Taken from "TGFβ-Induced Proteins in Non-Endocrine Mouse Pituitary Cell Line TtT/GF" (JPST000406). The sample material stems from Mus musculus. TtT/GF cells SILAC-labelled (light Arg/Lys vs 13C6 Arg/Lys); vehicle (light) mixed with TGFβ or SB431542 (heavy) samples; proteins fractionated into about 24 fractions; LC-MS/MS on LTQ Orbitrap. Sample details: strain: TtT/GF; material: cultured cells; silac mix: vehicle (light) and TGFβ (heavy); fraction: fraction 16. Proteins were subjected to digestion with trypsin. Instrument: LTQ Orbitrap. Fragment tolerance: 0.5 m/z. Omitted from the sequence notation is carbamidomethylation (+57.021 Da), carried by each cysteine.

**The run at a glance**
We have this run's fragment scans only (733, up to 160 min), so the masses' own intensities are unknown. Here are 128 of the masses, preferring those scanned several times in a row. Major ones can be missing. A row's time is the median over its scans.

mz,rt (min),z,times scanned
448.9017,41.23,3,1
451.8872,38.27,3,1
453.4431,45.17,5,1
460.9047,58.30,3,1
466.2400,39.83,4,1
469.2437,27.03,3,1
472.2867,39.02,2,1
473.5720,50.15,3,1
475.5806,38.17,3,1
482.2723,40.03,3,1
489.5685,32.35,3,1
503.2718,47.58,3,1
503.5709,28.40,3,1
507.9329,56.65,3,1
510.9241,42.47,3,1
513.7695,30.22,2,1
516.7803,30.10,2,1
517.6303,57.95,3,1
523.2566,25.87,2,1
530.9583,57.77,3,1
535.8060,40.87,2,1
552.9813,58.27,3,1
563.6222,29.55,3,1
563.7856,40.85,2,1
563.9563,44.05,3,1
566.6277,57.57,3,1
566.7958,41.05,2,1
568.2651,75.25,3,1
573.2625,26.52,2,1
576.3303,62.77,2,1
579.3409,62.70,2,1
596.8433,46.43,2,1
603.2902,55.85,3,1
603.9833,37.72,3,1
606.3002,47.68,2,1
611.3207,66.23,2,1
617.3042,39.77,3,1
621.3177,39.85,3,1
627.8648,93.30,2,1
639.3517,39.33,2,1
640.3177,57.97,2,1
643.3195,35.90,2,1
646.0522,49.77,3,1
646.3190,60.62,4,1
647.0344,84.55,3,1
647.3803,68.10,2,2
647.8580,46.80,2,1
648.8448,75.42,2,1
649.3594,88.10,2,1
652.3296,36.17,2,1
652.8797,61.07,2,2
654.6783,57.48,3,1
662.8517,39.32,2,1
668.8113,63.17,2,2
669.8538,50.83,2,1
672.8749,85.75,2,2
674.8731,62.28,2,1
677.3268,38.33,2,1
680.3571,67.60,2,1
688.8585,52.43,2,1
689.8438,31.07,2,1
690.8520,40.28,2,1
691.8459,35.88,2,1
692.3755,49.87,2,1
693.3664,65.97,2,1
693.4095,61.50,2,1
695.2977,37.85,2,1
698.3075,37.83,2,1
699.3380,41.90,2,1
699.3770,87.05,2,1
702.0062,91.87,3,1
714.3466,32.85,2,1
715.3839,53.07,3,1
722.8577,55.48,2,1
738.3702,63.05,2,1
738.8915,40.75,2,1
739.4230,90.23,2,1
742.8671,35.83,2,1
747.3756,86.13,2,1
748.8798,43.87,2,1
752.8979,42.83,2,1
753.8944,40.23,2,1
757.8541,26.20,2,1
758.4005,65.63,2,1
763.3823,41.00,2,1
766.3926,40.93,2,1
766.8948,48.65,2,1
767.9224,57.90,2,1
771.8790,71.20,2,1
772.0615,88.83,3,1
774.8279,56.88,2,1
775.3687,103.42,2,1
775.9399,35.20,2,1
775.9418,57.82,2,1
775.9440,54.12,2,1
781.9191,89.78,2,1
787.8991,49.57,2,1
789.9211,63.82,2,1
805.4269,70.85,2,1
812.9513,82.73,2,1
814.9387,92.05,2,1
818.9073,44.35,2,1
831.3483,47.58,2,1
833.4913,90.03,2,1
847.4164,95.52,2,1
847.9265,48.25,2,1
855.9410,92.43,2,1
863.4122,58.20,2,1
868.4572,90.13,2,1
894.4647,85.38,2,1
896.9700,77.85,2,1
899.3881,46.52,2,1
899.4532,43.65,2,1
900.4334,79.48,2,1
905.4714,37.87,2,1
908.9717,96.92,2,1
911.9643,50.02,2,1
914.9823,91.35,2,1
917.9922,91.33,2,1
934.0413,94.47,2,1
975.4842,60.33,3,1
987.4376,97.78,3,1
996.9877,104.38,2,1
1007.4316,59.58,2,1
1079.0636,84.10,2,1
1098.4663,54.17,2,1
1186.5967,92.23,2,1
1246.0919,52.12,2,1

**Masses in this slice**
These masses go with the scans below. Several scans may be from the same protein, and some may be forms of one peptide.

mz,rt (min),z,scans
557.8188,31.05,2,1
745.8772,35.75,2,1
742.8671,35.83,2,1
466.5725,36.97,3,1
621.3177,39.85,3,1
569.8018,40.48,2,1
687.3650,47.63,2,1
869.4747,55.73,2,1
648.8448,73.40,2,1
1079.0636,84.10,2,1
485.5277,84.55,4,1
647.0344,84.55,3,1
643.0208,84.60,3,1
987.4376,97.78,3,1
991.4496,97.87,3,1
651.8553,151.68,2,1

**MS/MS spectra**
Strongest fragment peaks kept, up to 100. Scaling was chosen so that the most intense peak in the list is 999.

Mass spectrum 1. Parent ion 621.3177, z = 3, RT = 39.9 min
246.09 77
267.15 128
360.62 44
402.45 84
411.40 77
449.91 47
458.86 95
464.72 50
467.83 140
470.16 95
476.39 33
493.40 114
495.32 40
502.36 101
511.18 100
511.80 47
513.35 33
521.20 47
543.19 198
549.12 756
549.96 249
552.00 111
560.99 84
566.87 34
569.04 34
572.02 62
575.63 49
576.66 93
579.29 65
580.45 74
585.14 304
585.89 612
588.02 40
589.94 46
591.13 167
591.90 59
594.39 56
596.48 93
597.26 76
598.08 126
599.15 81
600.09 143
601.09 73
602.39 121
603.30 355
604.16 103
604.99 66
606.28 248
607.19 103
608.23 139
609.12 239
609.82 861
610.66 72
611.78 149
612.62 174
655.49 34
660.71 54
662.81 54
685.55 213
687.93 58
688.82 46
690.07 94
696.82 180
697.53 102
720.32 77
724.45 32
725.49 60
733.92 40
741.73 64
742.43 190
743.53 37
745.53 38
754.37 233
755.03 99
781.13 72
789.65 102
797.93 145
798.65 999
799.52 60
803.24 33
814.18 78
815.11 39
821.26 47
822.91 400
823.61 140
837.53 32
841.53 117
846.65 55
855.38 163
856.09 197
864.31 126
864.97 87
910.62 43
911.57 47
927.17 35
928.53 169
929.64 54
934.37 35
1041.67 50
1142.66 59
Candidate peptides: {"GCHDHLTLSVSR(+6)PENK(+6)": "99%"}
Fragment ions: 267.15 y2, 458.86 b8-H2O^2+, 464.72 y8^2+, 467.83 b8^2+, 470.16 b4, 493.40 y4, 502.36 b9-H2O^2+, 511.18 b9^2+, 549.12 y14^3+, 552.00 b10-H2O^2+, 560.99 b10^2+, 572.02 y10^2+, 655.49 y5, 685.55 b12^2+, 696.82 y12^2+, 720.32 b6, 724.45 y6-H2O, 733.92 b13^2+, 742.43 y6, 743.53 y6 isotope, 754.37 y13^2+, 798.65 b14^2+, 821.26 b7, 822.91 y14^2+, 841.53 y7, 855.38 b15^2+, 928.53 y8, 929.64 y8 isotope, 934.37 b8, 1041.67 y9, 1142.66 y10

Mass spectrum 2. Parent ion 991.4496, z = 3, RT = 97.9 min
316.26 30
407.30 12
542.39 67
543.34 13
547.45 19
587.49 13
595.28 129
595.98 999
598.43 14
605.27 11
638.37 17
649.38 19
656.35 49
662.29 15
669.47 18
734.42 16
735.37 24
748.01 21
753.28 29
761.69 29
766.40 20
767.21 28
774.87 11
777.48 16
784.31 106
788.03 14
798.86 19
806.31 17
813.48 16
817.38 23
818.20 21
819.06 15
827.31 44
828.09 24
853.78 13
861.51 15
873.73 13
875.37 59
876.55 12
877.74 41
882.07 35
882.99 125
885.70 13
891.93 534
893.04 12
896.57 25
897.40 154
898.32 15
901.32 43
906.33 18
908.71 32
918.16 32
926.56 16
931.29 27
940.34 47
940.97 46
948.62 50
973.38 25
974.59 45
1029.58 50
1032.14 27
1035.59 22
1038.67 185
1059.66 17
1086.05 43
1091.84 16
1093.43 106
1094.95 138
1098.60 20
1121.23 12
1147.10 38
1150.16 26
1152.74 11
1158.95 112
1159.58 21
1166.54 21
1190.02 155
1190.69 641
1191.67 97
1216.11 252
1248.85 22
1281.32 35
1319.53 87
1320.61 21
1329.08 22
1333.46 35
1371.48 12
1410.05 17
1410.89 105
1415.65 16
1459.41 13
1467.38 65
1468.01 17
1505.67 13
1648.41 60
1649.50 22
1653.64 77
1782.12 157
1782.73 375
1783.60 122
Candidate peptides: {"K(+6)PEDWDEEMDGEWEPPVIQNPEYK(+6)": "99%"}
Fragment ions: 316.26 y2, 542.39 y4, 543.34 y4 isotope, 595.98 y10^2+, 656.35 y5, 753.28 y12^2+, 766.40 y6-H2O, 767.21 y6-NH3, 784.31 y6, 827.31 b13^2+, 882.99 b14-H2O^2+, 891.93 b14^2+, 897.40 y7, 898.32 y7 isotope, 931.29 b15-H2O^2+, 940.34 b15^2+, 1038.67 b17^2+, 1086.05 b18-H2O^2+, 1093.43 y9, 1094.95 b18^2+, 1147.10 y19-H2O^2+, 1158.95 b19^2+, 1166.54 b9, 1190.69 y10, 1191.67 y10 isotope, 1216.11 b20^2+, 1248.85 y20^2+, 1281.32 b10, 1319.53 y11, 1320.61 y11 isotope, 1329.08 b22^2+, 1410.89 b23^2+ or y23-H2O^2+, 1467.38 b12, 1653.64 b13, 1782.73 b14, 1783.60 b14 isotope

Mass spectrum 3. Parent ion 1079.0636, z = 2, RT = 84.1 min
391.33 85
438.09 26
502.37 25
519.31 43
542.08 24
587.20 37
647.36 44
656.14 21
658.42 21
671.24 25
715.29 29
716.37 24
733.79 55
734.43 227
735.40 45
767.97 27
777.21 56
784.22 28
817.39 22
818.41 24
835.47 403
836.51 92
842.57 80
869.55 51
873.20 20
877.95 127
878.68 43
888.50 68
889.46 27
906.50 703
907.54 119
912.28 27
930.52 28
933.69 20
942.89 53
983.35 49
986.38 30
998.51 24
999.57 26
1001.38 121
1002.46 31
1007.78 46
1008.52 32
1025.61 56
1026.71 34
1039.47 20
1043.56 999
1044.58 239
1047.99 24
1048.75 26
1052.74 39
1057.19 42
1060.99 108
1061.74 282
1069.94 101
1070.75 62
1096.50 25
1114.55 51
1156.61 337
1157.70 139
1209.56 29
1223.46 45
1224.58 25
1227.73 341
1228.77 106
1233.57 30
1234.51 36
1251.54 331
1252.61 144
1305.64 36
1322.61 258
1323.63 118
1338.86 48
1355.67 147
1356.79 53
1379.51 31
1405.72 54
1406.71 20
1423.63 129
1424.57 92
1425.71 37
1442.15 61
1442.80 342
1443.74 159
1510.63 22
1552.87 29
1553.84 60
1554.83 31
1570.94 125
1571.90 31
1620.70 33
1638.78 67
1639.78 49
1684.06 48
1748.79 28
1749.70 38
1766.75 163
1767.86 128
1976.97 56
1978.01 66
Candidate peptides: {"AAMEALQSQALHATSQQPLR(+6)": "99%"}
Fragment ions: 391.33 y3, 502.37 y4-NH3, 519.31 y4, 587.20 b6, 647.36 y5, 715.29 b7, 734.43 y6, 735.40 y6 isotope, 817.39 y7-H2O, 818.41 y7-NH3, 835.47 y7, 836.51 y7 isotope, 842.57 y15^2+, 877.95 y16^2+, 888.50 y8-H2O, 906.50 y8, 907.54 y8 isotope, 930.52 b9, 983.35 b10-H2O, 1001.38 b10, 1002.46 b10 isotope, 1025.61 y9-H2O, 1026.71 y9-H2O isotope, 1043.56 y9, 1044.58 y9 isotope, 1069.94 precursor-H2O^2+, 1096.50 b11-H2O, 1114.55 b11, 1156.61 y10, 1157.70 y10 isotope, 1209.56 y11-H2O, 1227.73 y11, 1228.77 y11 isotope, 1233.57 b12-H2O, 1234.51 b12-NH3, 1251.54 b12, 1252.61 b12 isotope, 1305.64 b13-NH3, 1322.61 b13, 1323.63 b13 isotope, 1355.67 y12, 1356.79 y12 isotope, 1405.72 b14-H2O, 1423.63 b14, 1424.57 b14 isotope, 1442.80 y13, 1443.74 y13 isotope, 1510.63 b15, 1552.87 y14-H2O, 1553.84 y14-NH3, 1554.83 y14-NH3 isotope, 1570.94 y14, 1571.90 y14 isotope, 1620.70 b16-H2O, 1638.78 b16, 1639.78 b16 isotope, 1748.79 b17-H2O, 1749.70 b17-NH3, 1766.75 b17, 1767.86 b17 isotope, 1976.97 b19, 1978.01 b19 isotope

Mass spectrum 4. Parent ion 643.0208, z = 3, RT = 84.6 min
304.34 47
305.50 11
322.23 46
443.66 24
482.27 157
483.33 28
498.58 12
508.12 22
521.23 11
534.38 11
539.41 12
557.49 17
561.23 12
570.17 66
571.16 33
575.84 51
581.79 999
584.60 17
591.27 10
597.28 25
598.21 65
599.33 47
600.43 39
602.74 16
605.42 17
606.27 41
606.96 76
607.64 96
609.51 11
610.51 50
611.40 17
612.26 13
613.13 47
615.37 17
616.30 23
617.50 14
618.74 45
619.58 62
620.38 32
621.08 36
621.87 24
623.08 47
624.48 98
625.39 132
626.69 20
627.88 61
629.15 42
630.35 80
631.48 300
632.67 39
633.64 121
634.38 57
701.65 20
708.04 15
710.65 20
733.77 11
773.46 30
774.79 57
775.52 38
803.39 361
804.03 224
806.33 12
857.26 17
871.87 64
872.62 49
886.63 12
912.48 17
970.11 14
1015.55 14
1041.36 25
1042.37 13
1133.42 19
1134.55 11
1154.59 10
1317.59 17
Candidate peptides: {"ALHGEQYLELYKPLPR": "99%"}
Fragment ions: 322.23 b3, 482.27 y4, 483.33 y4 isotope, 581.79 y14^3+, 610.51 y5, 611.40 y5 isotope, 710.65 y11^2+, 773.46 y6, 803.39 y13^2+, 871.87 y14^2+, 1041.36 b9, 1042.37 b9 isotope

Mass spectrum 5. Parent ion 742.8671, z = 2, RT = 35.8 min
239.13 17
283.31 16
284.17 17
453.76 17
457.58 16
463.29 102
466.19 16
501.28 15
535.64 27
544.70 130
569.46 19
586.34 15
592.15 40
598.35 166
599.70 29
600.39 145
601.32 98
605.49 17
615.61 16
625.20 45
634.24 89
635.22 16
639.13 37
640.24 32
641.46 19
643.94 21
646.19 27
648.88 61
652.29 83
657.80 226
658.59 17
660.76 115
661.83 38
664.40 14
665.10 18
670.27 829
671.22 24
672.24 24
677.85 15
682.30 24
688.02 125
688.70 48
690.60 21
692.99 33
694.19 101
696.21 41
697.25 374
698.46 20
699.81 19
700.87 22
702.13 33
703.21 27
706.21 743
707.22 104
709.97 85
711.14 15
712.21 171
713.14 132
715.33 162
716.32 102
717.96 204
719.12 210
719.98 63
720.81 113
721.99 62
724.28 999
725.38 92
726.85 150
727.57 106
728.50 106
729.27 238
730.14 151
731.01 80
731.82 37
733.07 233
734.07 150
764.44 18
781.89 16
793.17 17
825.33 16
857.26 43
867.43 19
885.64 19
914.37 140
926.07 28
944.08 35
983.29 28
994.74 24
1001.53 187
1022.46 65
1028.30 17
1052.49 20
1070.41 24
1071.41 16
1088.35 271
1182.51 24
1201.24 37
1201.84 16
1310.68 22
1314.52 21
Candidate peptides: {"AVLLSSGQEHCQR": "99%"}
Fragment ions: 463.29 y3, 544.70 y9^2+, 600.39 y4, 657.80 y11^2+, 712.21 y5-NH3, 729.27 y5, 857.26 y6, 914.37 y7, 983.29 y8-H2O, 1001.53 y8, 1022.46 b10, 1070.41 y9-H2O, 1088.35 y9, 1182.51 b11, 1310.68 b12, 1314.52 y11

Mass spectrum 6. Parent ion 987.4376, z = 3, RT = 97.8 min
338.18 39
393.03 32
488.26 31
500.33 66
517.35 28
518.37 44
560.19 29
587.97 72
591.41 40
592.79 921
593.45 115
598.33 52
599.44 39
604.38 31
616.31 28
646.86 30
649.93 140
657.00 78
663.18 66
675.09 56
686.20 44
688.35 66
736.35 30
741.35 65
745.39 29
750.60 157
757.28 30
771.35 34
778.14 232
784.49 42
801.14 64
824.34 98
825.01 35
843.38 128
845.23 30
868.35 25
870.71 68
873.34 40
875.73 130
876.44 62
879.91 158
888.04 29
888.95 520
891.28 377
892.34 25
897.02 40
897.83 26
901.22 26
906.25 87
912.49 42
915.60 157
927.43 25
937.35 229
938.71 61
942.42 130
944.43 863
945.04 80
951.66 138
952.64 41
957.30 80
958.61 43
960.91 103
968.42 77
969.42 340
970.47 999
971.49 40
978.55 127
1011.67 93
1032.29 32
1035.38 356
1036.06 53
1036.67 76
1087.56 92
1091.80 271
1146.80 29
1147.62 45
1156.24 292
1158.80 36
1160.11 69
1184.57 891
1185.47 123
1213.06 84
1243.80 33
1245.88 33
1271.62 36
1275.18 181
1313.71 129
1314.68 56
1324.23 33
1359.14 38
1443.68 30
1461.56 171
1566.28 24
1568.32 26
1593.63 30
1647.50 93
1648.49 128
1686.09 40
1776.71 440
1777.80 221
Candidate peptides: {"KPEDWDEEMDGEWEPPVIQNPEYK": "99%"}
Fragment ions: 592.79 y10^2+, 649.93 y5, 750.60 y12^2+, 771.35 b6, 778.14 y6, 824.34 b13^2+, 843.38 y14^2+, 873.34 y7-H2O, 879.91 b14-H2O^2+, 888.95 b14^2+, 891.28 y7, 892.34 y7 isotope, 937.35 b15^2+, 957.30 y16-H2O^2+, 1035.38 b17^2+, 1087.56 y9, 1091.80 b18^2+, 1156.24 b19^2+, 1184.57 y10, 1185.47 y10 isotope, 1213.06 b20^2+, 1245.88 y20^2+, 1275.18 b10, 1313.71 y11, 1314.68 y11 isotope, 1461.56 b12, 1647.50 b13, 1776.71 b14, 1777.80 b14 isotope

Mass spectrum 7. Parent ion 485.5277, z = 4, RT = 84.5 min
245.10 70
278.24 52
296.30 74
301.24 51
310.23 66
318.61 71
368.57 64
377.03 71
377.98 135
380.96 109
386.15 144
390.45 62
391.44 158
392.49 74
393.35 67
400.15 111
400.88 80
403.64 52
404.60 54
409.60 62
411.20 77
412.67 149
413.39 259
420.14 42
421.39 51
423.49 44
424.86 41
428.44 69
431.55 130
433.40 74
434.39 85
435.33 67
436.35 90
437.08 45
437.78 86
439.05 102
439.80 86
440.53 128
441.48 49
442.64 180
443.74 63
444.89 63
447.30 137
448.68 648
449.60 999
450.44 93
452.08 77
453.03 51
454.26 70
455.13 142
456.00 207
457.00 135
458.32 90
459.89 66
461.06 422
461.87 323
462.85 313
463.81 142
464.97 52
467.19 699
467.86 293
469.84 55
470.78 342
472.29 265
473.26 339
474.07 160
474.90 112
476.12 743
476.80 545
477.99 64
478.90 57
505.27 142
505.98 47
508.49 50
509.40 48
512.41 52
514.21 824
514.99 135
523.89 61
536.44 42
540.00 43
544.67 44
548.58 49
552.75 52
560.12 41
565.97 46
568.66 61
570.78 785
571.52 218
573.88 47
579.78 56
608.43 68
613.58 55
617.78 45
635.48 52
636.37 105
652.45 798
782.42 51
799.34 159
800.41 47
Candidate peptides: {"ALHGEQYLELYK(+6)PLPR(+6)": "98%"}
Fragment ions: 278.24 y2, 400.15 b7^2+, 514.21 y8^2+, 570.78 y9^2+, 636.37 b6, 652.45 y10^2+, 799.34 b7, 800.41 b7 isotope

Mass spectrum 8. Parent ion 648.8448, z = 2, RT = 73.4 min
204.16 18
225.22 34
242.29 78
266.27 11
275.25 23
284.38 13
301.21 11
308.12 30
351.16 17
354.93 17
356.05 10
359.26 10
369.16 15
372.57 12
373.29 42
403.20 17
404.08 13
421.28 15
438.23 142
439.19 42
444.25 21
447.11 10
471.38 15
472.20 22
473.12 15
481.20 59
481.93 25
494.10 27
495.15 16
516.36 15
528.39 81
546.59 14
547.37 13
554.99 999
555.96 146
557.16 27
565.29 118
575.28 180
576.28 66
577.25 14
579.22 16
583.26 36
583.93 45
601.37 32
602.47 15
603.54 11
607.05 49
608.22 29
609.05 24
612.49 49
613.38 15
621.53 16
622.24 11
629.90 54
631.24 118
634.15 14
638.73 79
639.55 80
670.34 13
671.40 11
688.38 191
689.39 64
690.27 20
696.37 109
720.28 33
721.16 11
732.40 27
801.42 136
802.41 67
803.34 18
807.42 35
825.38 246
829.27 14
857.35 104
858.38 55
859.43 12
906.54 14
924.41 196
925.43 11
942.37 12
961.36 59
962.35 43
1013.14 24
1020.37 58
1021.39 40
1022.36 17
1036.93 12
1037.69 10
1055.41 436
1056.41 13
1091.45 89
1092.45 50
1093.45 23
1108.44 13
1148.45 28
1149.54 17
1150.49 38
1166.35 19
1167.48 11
Candidate peptides: {"LQMVEMPLAHK": "99%"}
Fragment ions: 225.22 b2-NH3, 444.25 a4, 472.20 b4, 528.39 y9^2+, 565.29 y5, 583.26 b5-H2O, 601.37 b5, 602.47 b5 isotope, 639.55 precursor-H2O^2+, 696.37 y6, 732.40 b6, 801.42 a7, 807.42 y7-H2O, 825.38 y7, 924.41 y8, 1055.41 y9, 1056.41 y9 isotope, 1150.49 b10

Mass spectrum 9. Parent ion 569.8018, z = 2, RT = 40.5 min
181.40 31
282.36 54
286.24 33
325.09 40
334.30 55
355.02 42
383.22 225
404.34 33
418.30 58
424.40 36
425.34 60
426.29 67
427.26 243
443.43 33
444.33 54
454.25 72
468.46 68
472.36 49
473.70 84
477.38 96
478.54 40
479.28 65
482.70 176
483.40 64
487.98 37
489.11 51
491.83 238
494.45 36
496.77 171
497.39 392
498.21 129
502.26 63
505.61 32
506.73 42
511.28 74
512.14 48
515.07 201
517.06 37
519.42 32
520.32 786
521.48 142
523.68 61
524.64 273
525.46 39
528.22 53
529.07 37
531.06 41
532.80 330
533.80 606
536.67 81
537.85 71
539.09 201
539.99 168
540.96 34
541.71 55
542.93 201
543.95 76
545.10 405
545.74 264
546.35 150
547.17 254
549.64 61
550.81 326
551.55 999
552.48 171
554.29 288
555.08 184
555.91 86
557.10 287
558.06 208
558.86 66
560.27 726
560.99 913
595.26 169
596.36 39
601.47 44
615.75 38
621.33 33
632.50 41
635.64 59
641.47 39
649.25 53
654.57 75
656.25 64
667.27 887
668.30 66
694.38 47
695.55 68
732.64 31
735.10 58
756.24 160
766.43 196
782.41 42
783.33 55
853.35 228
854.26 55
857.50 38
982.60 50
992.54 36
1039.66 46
Candidate peptides: {"VGESVFHTTR(+6)": "99%"}
Fragment ions: 286.24 b3, 383.22 y3, 427.26 y7^2+, 454.25 b5-H2O, 472.36 b5, 482.70 y8-H2O^2+, 491.83 y8^2+, 502.26 y4-H2O, 520.32 y4, 521.48 y4 isotope, 560.99 precursor-H2O^2+, 667.27 y5, 668.30 y5 isotope, 756.24 b7, 766.43 y6, 853.35 y7, 854.26 y7 isotope, 857.50 b8

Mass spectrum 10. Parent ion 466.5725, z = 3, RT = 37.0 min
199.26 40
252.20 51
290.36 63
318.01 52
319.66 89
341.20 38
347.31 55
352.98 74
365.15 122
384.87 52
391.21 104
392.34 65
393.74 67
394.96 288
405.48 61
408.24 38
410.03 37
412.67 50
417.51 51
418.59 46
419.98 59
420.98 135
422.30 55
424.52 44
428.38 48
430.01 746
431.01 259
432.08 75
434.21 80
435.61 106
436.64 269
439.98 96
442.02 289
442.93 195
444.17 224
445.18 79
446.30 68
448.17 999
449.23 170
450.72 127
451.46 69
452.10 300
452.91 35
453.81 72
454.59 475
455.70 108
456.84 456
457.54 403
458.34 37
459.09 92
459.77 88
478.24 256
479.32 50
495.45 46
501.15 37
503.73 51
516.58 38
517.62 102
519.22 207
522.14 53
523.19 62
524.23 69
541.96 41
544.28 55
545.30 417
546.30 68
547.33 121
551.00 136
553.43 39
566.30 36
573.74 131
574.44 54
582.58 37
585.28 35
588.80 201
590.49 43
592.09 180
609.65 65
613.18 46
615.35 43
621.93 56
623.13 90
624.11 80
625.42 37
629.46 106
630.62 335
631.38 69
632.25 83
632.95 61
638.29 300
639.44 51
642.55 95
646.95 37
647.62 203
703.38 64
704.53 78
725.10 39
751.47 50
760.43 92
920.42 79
Candidate peptides: {"HNIICLQNDHK(+6)": "99%"}
Fragment ions: 252.20 b2, 319.66 b5^2+, 365.15 b3, 420.98 y10^3+, 478.24 b4, 479.32 b4 isotope, 517.62 y8^2+, 519.22 y4, 573.74 y9^2+, 623.13 b10^2+, 630.62 y10^2+, 638.29 b5, 639.44 b5 isotope, 751.47 b6, 760.43 y6, 920.42 y7

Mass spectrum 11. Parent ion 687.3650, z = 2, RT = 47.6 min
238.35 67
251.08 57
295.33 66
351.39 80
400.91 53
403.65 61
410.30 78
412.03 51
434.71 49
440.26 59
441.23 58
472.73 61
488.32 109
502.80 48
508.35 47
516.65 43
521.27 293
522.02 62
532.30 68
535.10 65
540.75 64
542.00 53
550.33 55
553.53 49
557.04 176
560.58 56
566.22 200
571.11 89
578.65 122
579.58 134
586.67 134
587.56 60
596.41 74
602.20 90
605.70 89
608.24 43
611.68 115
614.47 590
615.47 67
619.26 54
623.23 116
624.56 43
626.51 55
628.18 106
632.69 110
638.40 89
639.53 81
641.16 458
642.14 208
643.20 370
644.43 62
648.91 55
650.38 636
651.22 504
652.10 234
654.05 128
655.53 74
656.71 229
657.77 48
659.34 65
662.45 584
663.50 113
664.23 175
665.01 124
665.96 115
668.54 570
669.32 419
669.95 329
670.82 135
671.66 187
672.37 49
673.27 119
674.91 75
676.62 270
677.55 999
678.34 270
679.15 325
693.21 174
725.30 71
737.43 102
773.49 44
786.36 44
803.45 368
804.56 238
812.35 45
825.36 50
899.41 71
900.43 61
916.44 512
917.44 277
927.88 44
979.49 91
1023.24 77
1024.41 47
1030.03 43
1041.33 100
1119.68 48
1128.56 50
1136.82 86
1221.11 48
Candidate peptides: {"AGDTILNSNHIGR(+6)": "99%"}
Fragment ions: 238.35 y2, 351.39 y3, 440.26 b5-H2O, 488.32 y4, 571.11 b6, 602.20 y5, 672.37 y6-NH3, 786.36 y7-NH3, 803.45 y7, 804.56 y7 isotope, 899.41 y8-NH3, 916.44 y8, 917.44 y8 isotope, 1119.68 b11-NH3

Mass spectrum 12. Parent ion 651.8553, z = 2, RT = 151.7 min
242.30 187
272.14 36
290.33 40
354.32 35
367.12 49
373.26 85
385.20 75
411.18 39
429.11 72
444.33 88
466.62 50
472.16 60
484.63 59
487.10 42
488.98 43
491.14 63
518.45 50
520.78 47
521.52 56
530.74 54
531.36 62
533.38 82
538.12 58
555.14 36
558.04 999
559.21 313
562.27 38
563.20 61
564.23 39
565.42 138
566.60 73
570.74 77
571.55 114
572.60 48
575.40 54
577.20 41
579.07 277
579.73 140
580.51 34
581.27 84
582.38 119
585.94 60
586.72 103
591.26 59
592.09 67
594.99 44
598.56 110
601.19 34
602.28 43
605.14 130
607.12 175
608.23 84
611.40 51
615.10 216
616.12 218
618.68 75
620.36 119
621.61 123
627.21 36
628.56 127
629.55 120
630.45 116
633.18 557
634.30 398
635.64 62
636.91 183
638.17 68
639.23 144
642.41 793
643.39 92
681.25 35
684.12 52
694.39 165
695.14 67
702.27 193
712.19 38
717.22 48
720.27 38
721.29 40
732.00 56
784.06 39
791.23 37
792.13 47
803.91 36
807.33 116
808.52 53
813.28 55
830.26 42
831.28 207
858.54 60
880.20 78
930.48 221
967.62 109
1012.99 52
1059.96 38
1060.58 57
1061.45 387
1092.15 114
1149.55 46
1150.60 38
Relative to scan 8, the neutral mass is about 6.02 Da heavier. Shared peaks include scan 8's b4 and b5. Shifted by that mass: that scan's y6 to 702.27, y7 to 831.28, y8 to 930.48, y9 to 1061.45.
Candidate peptides: {"LQMVEMPLAHK(+6)": "99%"}
Fragment ions: 272.14 y2-H2O, 472.16 b4, 601.19 b5, 642.41 precursor-H2O^2+, 702.27 y6, 813.28 y7-H2O, 831.28 y7, 930.48 y8, 1061.45 y9

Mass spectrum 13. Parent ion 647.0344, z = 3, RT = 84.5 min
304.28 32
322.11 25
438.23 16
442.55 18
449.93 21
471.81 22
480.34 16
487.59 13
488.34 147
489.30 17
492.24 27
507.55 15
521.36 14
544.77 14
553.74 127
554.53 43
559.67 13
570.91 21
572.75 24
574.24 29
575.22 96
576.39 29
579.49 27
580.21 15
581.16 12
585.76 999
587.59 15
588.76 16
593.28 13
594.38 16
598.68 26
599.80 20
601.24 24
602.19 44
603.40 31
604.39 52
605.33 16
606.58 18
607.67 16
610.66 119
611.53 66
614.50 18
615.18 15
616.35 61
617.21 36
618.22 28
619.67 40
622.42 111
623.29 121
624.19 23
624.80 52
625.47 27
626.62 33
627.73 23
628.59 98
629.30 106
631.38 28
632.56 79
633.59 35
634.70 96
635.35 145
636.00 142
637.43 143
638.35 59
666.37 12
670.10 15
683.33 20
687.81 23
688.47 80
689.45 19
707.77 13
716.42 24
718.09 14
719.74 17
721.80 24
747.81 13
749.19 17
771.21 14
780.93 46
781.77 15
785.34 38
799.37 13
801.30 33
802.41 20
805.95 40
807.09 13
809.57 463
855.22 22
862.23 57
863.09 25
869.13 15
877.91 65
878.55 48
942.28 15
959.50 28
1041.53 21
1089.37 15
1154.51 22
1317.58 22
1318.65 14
Relative to scan 4, the neutral mass is about 12.04 Da heavier. Recurring here: scan 4's b3 and b9. Moved by the same mass, divided by the ion's charge: that scan's y5 to 622.42, y11^2+ to 716.42, y13^2+ to 809.57, y14^2+ to 877.91, y14^3+ to 585.76.
Candidate peptides: {"ALHGEQYLELYK(+6)PLPR(+6)": "99%"}
Fragment ions: 322.11 b3, 488.34 y4, 489.30 y4 isotope, 570.91 y9^2+, 585.76 y14^3+, 604.39 y5-H2O, 605.33 y5-H2O isotope, 622.42 y5, 636.00 b6, 716.42 y11^2+, 780.93 y12^2+, 809.57 y13^2+, 877.91 y14^2+, 1041.53 b9, 1154.51 b10, 1317.58 b11, 1318.65 b11 isotope

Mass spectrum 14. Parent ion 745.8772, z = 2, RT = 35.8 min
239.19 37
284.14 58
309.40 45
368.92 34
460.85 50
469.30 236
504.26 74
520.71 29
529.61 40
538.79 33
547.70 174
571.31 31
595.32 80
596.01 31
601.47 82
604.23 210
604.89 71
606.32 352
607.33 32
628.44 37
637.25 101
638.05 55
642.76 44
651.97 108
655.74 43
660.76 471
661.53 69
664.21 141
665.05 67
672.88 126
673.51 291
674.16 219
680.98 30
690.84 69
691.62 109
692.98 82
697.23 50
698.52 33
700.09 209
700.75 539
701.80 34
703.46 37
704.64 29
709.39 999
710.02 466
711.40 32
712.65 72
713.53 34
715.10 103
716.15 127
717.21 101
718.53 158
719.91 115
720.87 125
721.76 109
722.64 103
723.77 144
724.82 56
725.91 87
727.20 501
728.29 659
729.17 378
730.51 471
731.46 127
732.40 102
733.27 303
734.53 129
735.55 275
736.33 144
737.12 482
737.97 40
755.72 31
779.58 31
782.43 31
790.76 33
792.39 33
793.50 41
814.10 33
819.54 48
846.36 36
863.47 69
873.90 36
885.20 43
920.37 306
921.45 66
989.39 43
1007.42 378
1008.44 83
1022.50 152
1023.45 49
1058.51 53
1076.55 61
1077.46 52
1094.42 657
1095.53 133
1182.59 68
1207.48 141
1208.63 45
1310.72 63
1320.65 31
Against scan 5, the neutral mass is about 6.02 Da heavier. Recurring here: that scan's b10, b11 and b12. Shifted by that mass: scan 5's y3 to 469.30, y4 to 606.32, y6 to 863.47, y7 to 920.37, y8 to 1007.42.
Candidate peptides: {"AVLLSSGQEHCQR(+6)": "99%"}
Fragment ions: 284.14 b3, 469.30 y3, 504.26 y8^2+, 547.70 y9^2+, 571.31 b6, 604.23 y10^2+, 606.32 y4, 607.33 y4 isotope, 628.44 b7, 651.97 y11-H2O^2+, 660.76 y11^2+, 737.12 precursor-H2O^2+, 846.36 y6-NH3, 863.47 y6, 920.37 y7, 921.45 y7 isotope, 989.39 y8-H2O, 1007.42 y8, 1008.44 y8 isotope, 1022.50 b10, 1023.45 b10 isotope, 1094.42 y9, 1095.53 y9 isotope, 1182.59 b11, 1207.48 y10, 1208.63 y10 isotope, 1310.72 b12, 1320.65 y11

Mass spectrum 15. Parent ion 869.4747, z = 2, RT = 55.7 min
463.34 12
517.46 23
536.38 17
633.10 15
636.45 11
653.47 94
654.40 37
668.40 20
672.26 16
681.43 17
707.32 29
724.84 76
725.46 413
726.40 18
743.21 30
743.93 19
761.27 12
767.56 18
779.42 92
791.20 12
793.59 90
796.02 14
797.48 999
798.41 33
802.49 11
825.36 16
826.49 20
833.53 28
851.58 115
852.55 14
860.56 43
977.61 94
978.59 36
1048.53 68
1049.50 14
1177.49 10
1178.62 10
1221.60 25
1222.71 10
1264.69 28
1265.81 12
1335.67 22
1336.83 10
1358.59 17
Candidate peptides: {"GTMIASEAPLLHHQVK(+6)": "99%"}
Fragment ions: 517.46 y4, 654.40 y5, 668.40 y12^2+, 724.84 y13^2+, 743.21 b8-H2O, 793.59 b15^2+, 860.56 precursor-H2O^2+, 977.61 y8, 978.59 y8 isotope, 1048.53 y9, 1049.50 y9 isotope, 1221.60 b12, 1222.71 b12 isotope, 1264.69 y11, 1265.81 y11 isotope, 1335.67 y12, 1336.83 y12 isotope

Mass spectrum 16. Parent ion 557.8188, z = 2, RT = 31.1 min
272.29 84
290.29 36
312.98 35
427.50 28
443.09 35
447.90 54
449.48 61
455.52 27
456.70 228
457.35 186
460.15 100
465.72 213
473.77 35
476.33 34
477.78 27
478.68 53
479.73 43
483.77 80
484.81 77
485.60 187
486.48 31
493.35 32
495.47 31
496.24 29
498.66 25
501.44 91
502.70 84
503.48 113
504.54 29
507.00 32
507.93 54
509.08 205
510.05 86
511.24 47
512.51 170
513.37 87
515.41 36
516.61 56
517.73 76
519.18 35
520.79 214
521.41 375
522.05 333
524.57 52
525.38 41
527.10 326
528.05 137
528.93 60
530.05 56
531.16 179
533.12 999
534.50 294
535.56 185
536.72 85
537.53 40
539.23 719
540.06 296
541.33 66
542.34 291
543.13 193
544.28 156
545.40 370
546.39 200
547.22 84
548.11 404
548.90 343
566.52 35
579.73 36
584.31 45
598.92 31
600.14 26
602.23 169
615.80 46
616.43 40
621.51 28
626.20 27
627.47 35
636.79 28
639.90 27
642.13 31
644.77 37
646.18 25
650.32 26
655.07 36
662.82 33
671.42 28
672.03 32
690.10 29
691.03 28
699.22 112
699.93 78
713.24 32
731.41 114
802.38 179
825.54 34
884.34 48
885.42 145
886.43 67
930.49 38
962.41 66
Candidate peptides: {"LAQAEAAGLHK(+6)": "99%"}
Fragment ions: 312.98 b3, 460.15 y4, 465.72 y9^2+, 501.44 y10^2+, 531.16 y5, 602.23 y6, 731.41 y7, 802.38 y8, 930.49 y9, 962.41 b10

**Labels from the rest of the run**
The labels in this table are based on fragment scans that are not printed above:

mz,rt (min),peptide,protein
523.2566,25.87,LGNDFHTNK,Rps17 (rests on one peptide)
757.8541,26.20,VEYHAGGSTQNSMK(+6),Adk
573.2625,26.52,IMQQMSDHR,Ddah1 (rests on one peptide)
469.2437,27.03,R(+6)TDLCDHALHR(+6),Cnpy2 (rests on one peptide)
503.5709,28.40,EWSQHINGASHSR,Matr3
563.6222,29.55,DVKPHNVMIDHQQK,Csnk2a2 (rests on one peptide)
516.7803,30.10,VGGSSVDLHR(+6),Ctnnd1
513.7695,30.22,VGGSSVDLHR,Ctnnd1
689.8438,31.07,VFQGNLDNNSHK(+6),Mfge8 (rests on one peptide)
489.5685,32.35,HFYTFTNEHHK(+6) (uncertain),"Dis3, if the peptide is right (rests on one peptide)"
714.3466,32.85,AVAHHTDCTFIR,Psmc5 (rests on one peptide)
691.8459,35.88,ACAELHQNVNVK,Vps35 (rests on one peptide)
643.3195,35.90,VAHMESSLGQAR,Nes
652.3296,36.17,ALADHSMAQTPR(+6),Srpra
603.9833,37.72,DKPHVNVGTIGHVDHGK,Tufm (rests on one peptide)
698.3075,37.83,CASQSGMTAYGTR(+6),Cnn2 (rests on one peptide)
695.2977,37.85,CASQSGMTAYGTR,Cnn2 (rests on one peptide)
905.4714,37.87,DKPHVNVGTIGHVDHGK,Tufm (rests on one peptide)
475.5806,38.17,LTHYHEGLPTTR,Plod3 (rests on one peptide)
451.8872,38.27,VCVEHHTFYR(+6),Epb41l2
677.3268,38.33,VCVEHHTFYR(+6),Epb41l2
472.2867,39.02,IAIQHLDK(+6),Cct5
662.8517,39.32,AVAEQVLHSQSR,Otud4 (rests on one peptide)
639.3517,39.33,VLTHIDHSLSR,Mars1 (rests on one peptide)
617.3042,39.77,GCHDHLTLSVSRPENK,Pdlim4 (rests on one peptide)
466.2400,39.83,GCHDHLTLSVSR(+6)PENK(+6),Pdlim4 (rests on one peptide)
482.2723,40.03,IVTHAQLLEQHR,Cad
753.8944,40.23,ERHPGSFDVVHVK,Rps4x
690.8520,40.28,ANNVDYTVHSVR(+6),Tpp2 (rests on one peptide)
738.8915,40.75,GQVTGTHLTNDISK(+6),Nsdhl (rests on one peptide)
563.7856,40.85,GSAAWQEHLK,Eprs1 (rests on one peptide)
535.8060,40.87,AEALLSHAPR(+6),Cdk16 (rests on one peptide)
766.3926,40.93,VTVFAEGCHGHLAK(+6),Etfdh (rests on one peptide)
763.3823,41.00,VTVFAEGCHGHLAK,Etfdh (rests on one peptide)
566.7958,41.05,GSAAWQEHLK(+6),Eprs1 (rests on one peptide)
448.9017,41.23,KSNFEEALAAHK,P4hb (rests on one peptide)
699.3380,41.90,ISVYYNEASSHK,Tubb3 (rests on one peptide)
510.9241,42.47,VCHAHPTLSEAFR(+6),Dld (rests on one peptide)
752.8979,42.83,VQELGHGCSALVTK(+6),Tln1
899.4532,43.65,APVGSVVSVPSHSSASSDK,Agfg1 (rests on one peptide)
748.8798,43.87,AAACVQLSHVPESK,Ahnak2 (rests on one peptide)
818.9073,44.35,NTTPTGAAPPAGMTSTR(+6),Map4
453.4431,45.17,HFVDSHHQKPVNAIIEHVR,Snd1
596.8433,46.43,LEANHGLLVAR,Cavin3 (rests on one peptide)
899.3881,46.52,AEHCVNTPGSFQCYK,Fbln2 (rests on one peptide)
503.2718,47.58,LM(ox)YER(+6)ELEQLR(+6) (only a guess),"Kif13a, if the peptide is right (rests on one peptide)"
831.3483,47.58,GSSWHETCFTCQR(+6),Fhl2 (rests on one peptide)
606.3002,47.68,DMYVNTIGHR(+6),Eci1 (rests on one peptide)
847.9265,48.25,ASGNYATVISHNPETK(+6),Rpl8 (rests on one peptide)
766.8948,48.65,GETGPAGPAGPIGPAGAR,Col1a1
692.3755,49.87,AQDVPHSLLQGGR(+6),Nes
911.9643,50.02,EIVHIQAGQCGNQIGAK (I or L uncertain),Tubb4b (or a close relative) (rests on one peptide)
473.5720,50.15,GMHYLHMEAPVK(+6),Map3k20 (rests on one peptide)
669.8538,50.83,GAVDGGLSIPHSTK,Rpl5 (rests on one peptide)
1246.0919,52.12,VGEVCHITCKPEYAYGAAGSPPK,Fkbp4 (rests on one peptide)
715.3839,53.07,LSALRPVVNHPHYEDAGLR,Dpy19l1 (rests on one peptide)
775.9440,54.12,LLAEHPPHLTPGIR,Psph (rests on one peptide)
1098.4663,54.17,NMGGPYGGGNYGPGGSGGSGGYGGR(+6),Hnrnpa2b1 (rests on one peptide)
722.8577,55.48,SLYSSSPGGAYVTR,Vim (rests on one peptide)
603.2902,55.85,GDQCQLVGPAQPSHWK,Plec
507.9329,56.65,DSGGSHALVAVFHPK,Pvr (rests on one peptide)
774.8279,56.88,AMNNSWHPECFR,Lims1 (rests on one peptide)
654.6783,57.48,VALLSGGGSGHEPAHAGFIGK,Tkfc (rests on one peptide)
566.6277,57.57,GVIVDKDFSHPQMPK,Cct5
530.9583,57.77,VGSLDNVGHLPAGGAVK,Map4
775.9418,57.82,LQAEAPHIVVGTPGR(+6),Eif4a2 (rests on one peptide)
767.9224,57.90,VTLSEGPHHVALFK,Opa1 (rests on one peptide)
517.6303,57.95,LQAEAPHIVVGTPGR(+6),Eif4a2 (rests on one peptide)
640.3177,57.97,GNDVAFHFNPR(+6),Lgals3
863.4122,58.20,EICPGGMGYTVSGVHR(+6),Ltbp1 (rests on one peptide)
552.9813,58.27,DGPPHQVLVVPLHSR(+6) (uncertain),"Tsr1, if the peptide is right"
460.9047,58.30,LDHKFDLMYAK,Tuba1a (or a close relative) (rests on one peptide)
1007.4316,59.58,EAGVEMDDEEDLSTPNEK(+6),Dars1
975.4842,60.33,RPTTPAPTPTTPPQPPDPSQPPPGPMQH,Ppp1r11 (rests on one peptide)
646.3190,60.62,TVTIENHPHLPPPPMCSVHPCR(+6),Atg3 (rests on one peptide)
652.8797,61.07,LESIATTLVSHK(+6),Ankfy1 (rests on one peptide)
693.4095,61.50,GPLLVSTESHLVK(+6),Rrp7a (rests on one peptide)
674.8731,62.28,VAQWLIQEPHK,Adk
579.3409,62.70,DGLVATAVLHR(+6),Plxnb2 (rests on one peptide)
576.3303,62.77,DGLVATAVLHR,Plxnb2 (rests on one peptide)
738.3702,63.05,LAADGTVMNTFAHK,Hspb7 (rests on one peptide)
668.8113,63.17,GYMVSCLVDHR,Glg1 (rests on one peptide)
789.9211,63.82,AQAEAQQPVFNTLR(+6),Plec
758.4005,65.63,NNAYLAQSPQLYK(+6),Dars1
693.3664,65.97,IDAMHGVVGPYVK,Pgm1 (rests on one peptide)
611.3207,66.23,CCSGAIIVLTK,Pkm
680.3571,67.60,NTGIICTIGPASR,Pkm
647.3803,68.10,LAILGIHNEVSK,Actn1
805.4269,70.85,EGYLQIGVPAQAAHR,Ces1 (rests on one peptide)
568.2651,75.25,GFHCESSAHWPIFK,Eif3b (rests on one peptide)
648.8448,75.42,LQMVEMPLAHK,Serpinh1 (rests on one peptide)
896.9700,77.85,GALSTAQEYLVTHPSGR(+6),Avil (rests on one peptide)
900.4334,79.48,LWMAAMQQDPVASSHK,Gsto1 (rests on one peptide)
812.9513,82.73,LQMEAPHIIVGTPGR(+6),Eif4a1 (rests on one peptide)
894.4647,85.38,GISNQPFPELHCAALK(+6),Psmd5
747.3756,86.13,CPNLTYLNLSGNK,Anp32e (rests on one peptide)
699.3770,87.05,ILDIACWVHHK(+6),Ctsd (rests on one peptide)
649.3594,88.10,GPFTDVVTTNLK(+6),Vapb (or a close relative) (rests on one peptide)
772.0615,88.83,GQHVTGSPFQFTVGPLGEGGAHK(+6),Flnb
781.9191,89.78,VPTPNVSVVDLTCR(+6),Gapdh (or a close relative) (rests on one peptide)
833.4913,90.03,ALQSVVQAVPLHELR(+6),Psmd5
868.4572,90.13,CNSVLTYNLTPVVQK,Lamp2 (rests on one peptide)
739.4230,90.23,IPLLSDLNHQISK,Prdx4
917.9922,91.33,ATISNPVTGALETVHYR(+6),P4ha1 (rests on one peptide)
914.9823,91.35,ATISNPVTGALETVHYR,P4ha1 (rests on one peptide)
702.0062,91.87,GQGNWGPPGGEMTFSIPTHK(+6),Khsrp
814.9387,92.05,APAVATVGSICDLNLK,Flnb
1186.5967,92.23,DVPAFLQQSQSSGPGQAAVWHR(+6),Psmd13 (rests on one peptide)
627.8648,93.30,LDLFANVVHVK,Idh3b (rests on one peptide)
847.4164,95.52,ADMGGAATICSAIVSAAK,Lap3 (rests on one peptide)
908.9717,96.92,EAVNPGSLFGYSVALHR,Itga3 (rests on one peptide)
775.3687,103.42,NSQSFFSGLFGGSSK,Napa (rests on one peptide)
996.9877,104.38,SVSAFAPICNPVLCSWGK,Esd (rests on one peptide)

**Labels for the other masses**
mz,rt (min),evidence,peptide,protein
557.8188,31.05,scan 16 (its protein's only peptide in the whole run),LAQAEAAGLHK(+6),Top2b (rests on one peptide)
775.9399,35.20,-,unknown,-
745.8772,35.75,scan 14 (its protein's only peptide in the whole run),AVLLSSGQEHCQR(+6),Itga11 (rests on one peptide)
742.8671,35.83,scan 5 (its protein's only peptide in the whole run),AVLLSSGQEHCQR,Itga11 (rests on one peptide)
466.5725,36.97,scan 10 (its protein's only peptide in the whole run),HNIICLQNDHK(+6),Psmd9 (rests on one peptide)
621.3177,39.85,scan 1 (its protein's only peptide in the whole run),GCHDHLTLSVSR(+6)PENK(+6),Pdlim4 (rests on one peptide)
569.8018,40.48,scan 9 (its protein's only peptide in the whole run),VGESVFHTTR(+6),Ndufa13 (rests on one peptide)
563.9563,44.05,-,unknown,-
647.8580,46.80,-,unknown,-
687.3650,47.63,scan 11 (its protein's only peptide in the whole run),AGDTILNSNHIGR(+6),Mrpl2 (rests on one peptide)
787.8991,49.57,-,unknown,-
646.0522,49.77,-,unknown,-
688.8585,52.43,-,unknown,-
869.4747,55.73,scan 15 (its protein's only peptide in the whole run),GTMIASEAPLLHHQVK(+6),Mrpl24 (rests on one peptide)
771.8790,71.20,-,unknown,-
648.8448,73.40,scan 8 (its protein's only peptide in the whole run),LQMVEMPLAHK,Serpinh1 (rests on one peptide)
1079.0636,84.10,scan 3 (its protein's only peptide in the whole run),AAMEALQSQALHATSQQPLR(+6),Septin8 (rests on one peptide)
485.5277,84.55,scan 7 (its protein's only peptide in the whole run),ALHGEQYLELYK(+6)PLPR(+6),Hsd17b4 (rests on one peptide)
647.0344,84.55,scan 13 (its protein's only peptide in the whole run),ALHGEQYLELYK(+6)PLPR(+6),Hsd17b4 (rests on one peptide)
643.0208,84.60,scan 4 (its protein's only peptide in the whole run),ALHGEQYLELYKPLPR,Hsd17b4 (rests on one peptide)
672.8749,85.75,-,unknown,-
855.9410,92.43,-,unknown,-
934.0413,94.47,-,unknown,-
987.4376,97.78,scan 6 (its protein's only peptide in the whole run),KPEDWDEEMDGEWEPPVIQNPEYK,Calr (rests on one peptide)
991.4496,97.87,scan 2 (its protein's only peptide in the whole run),K(+6)PEDWDEEMDGEWEPPVIQNPEYK(+6),Calr (rests on one peptide)
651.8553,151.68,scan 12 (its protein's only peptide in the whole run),LQMVEMPLAHK(+6),Serpinh1 (rests on one peptide)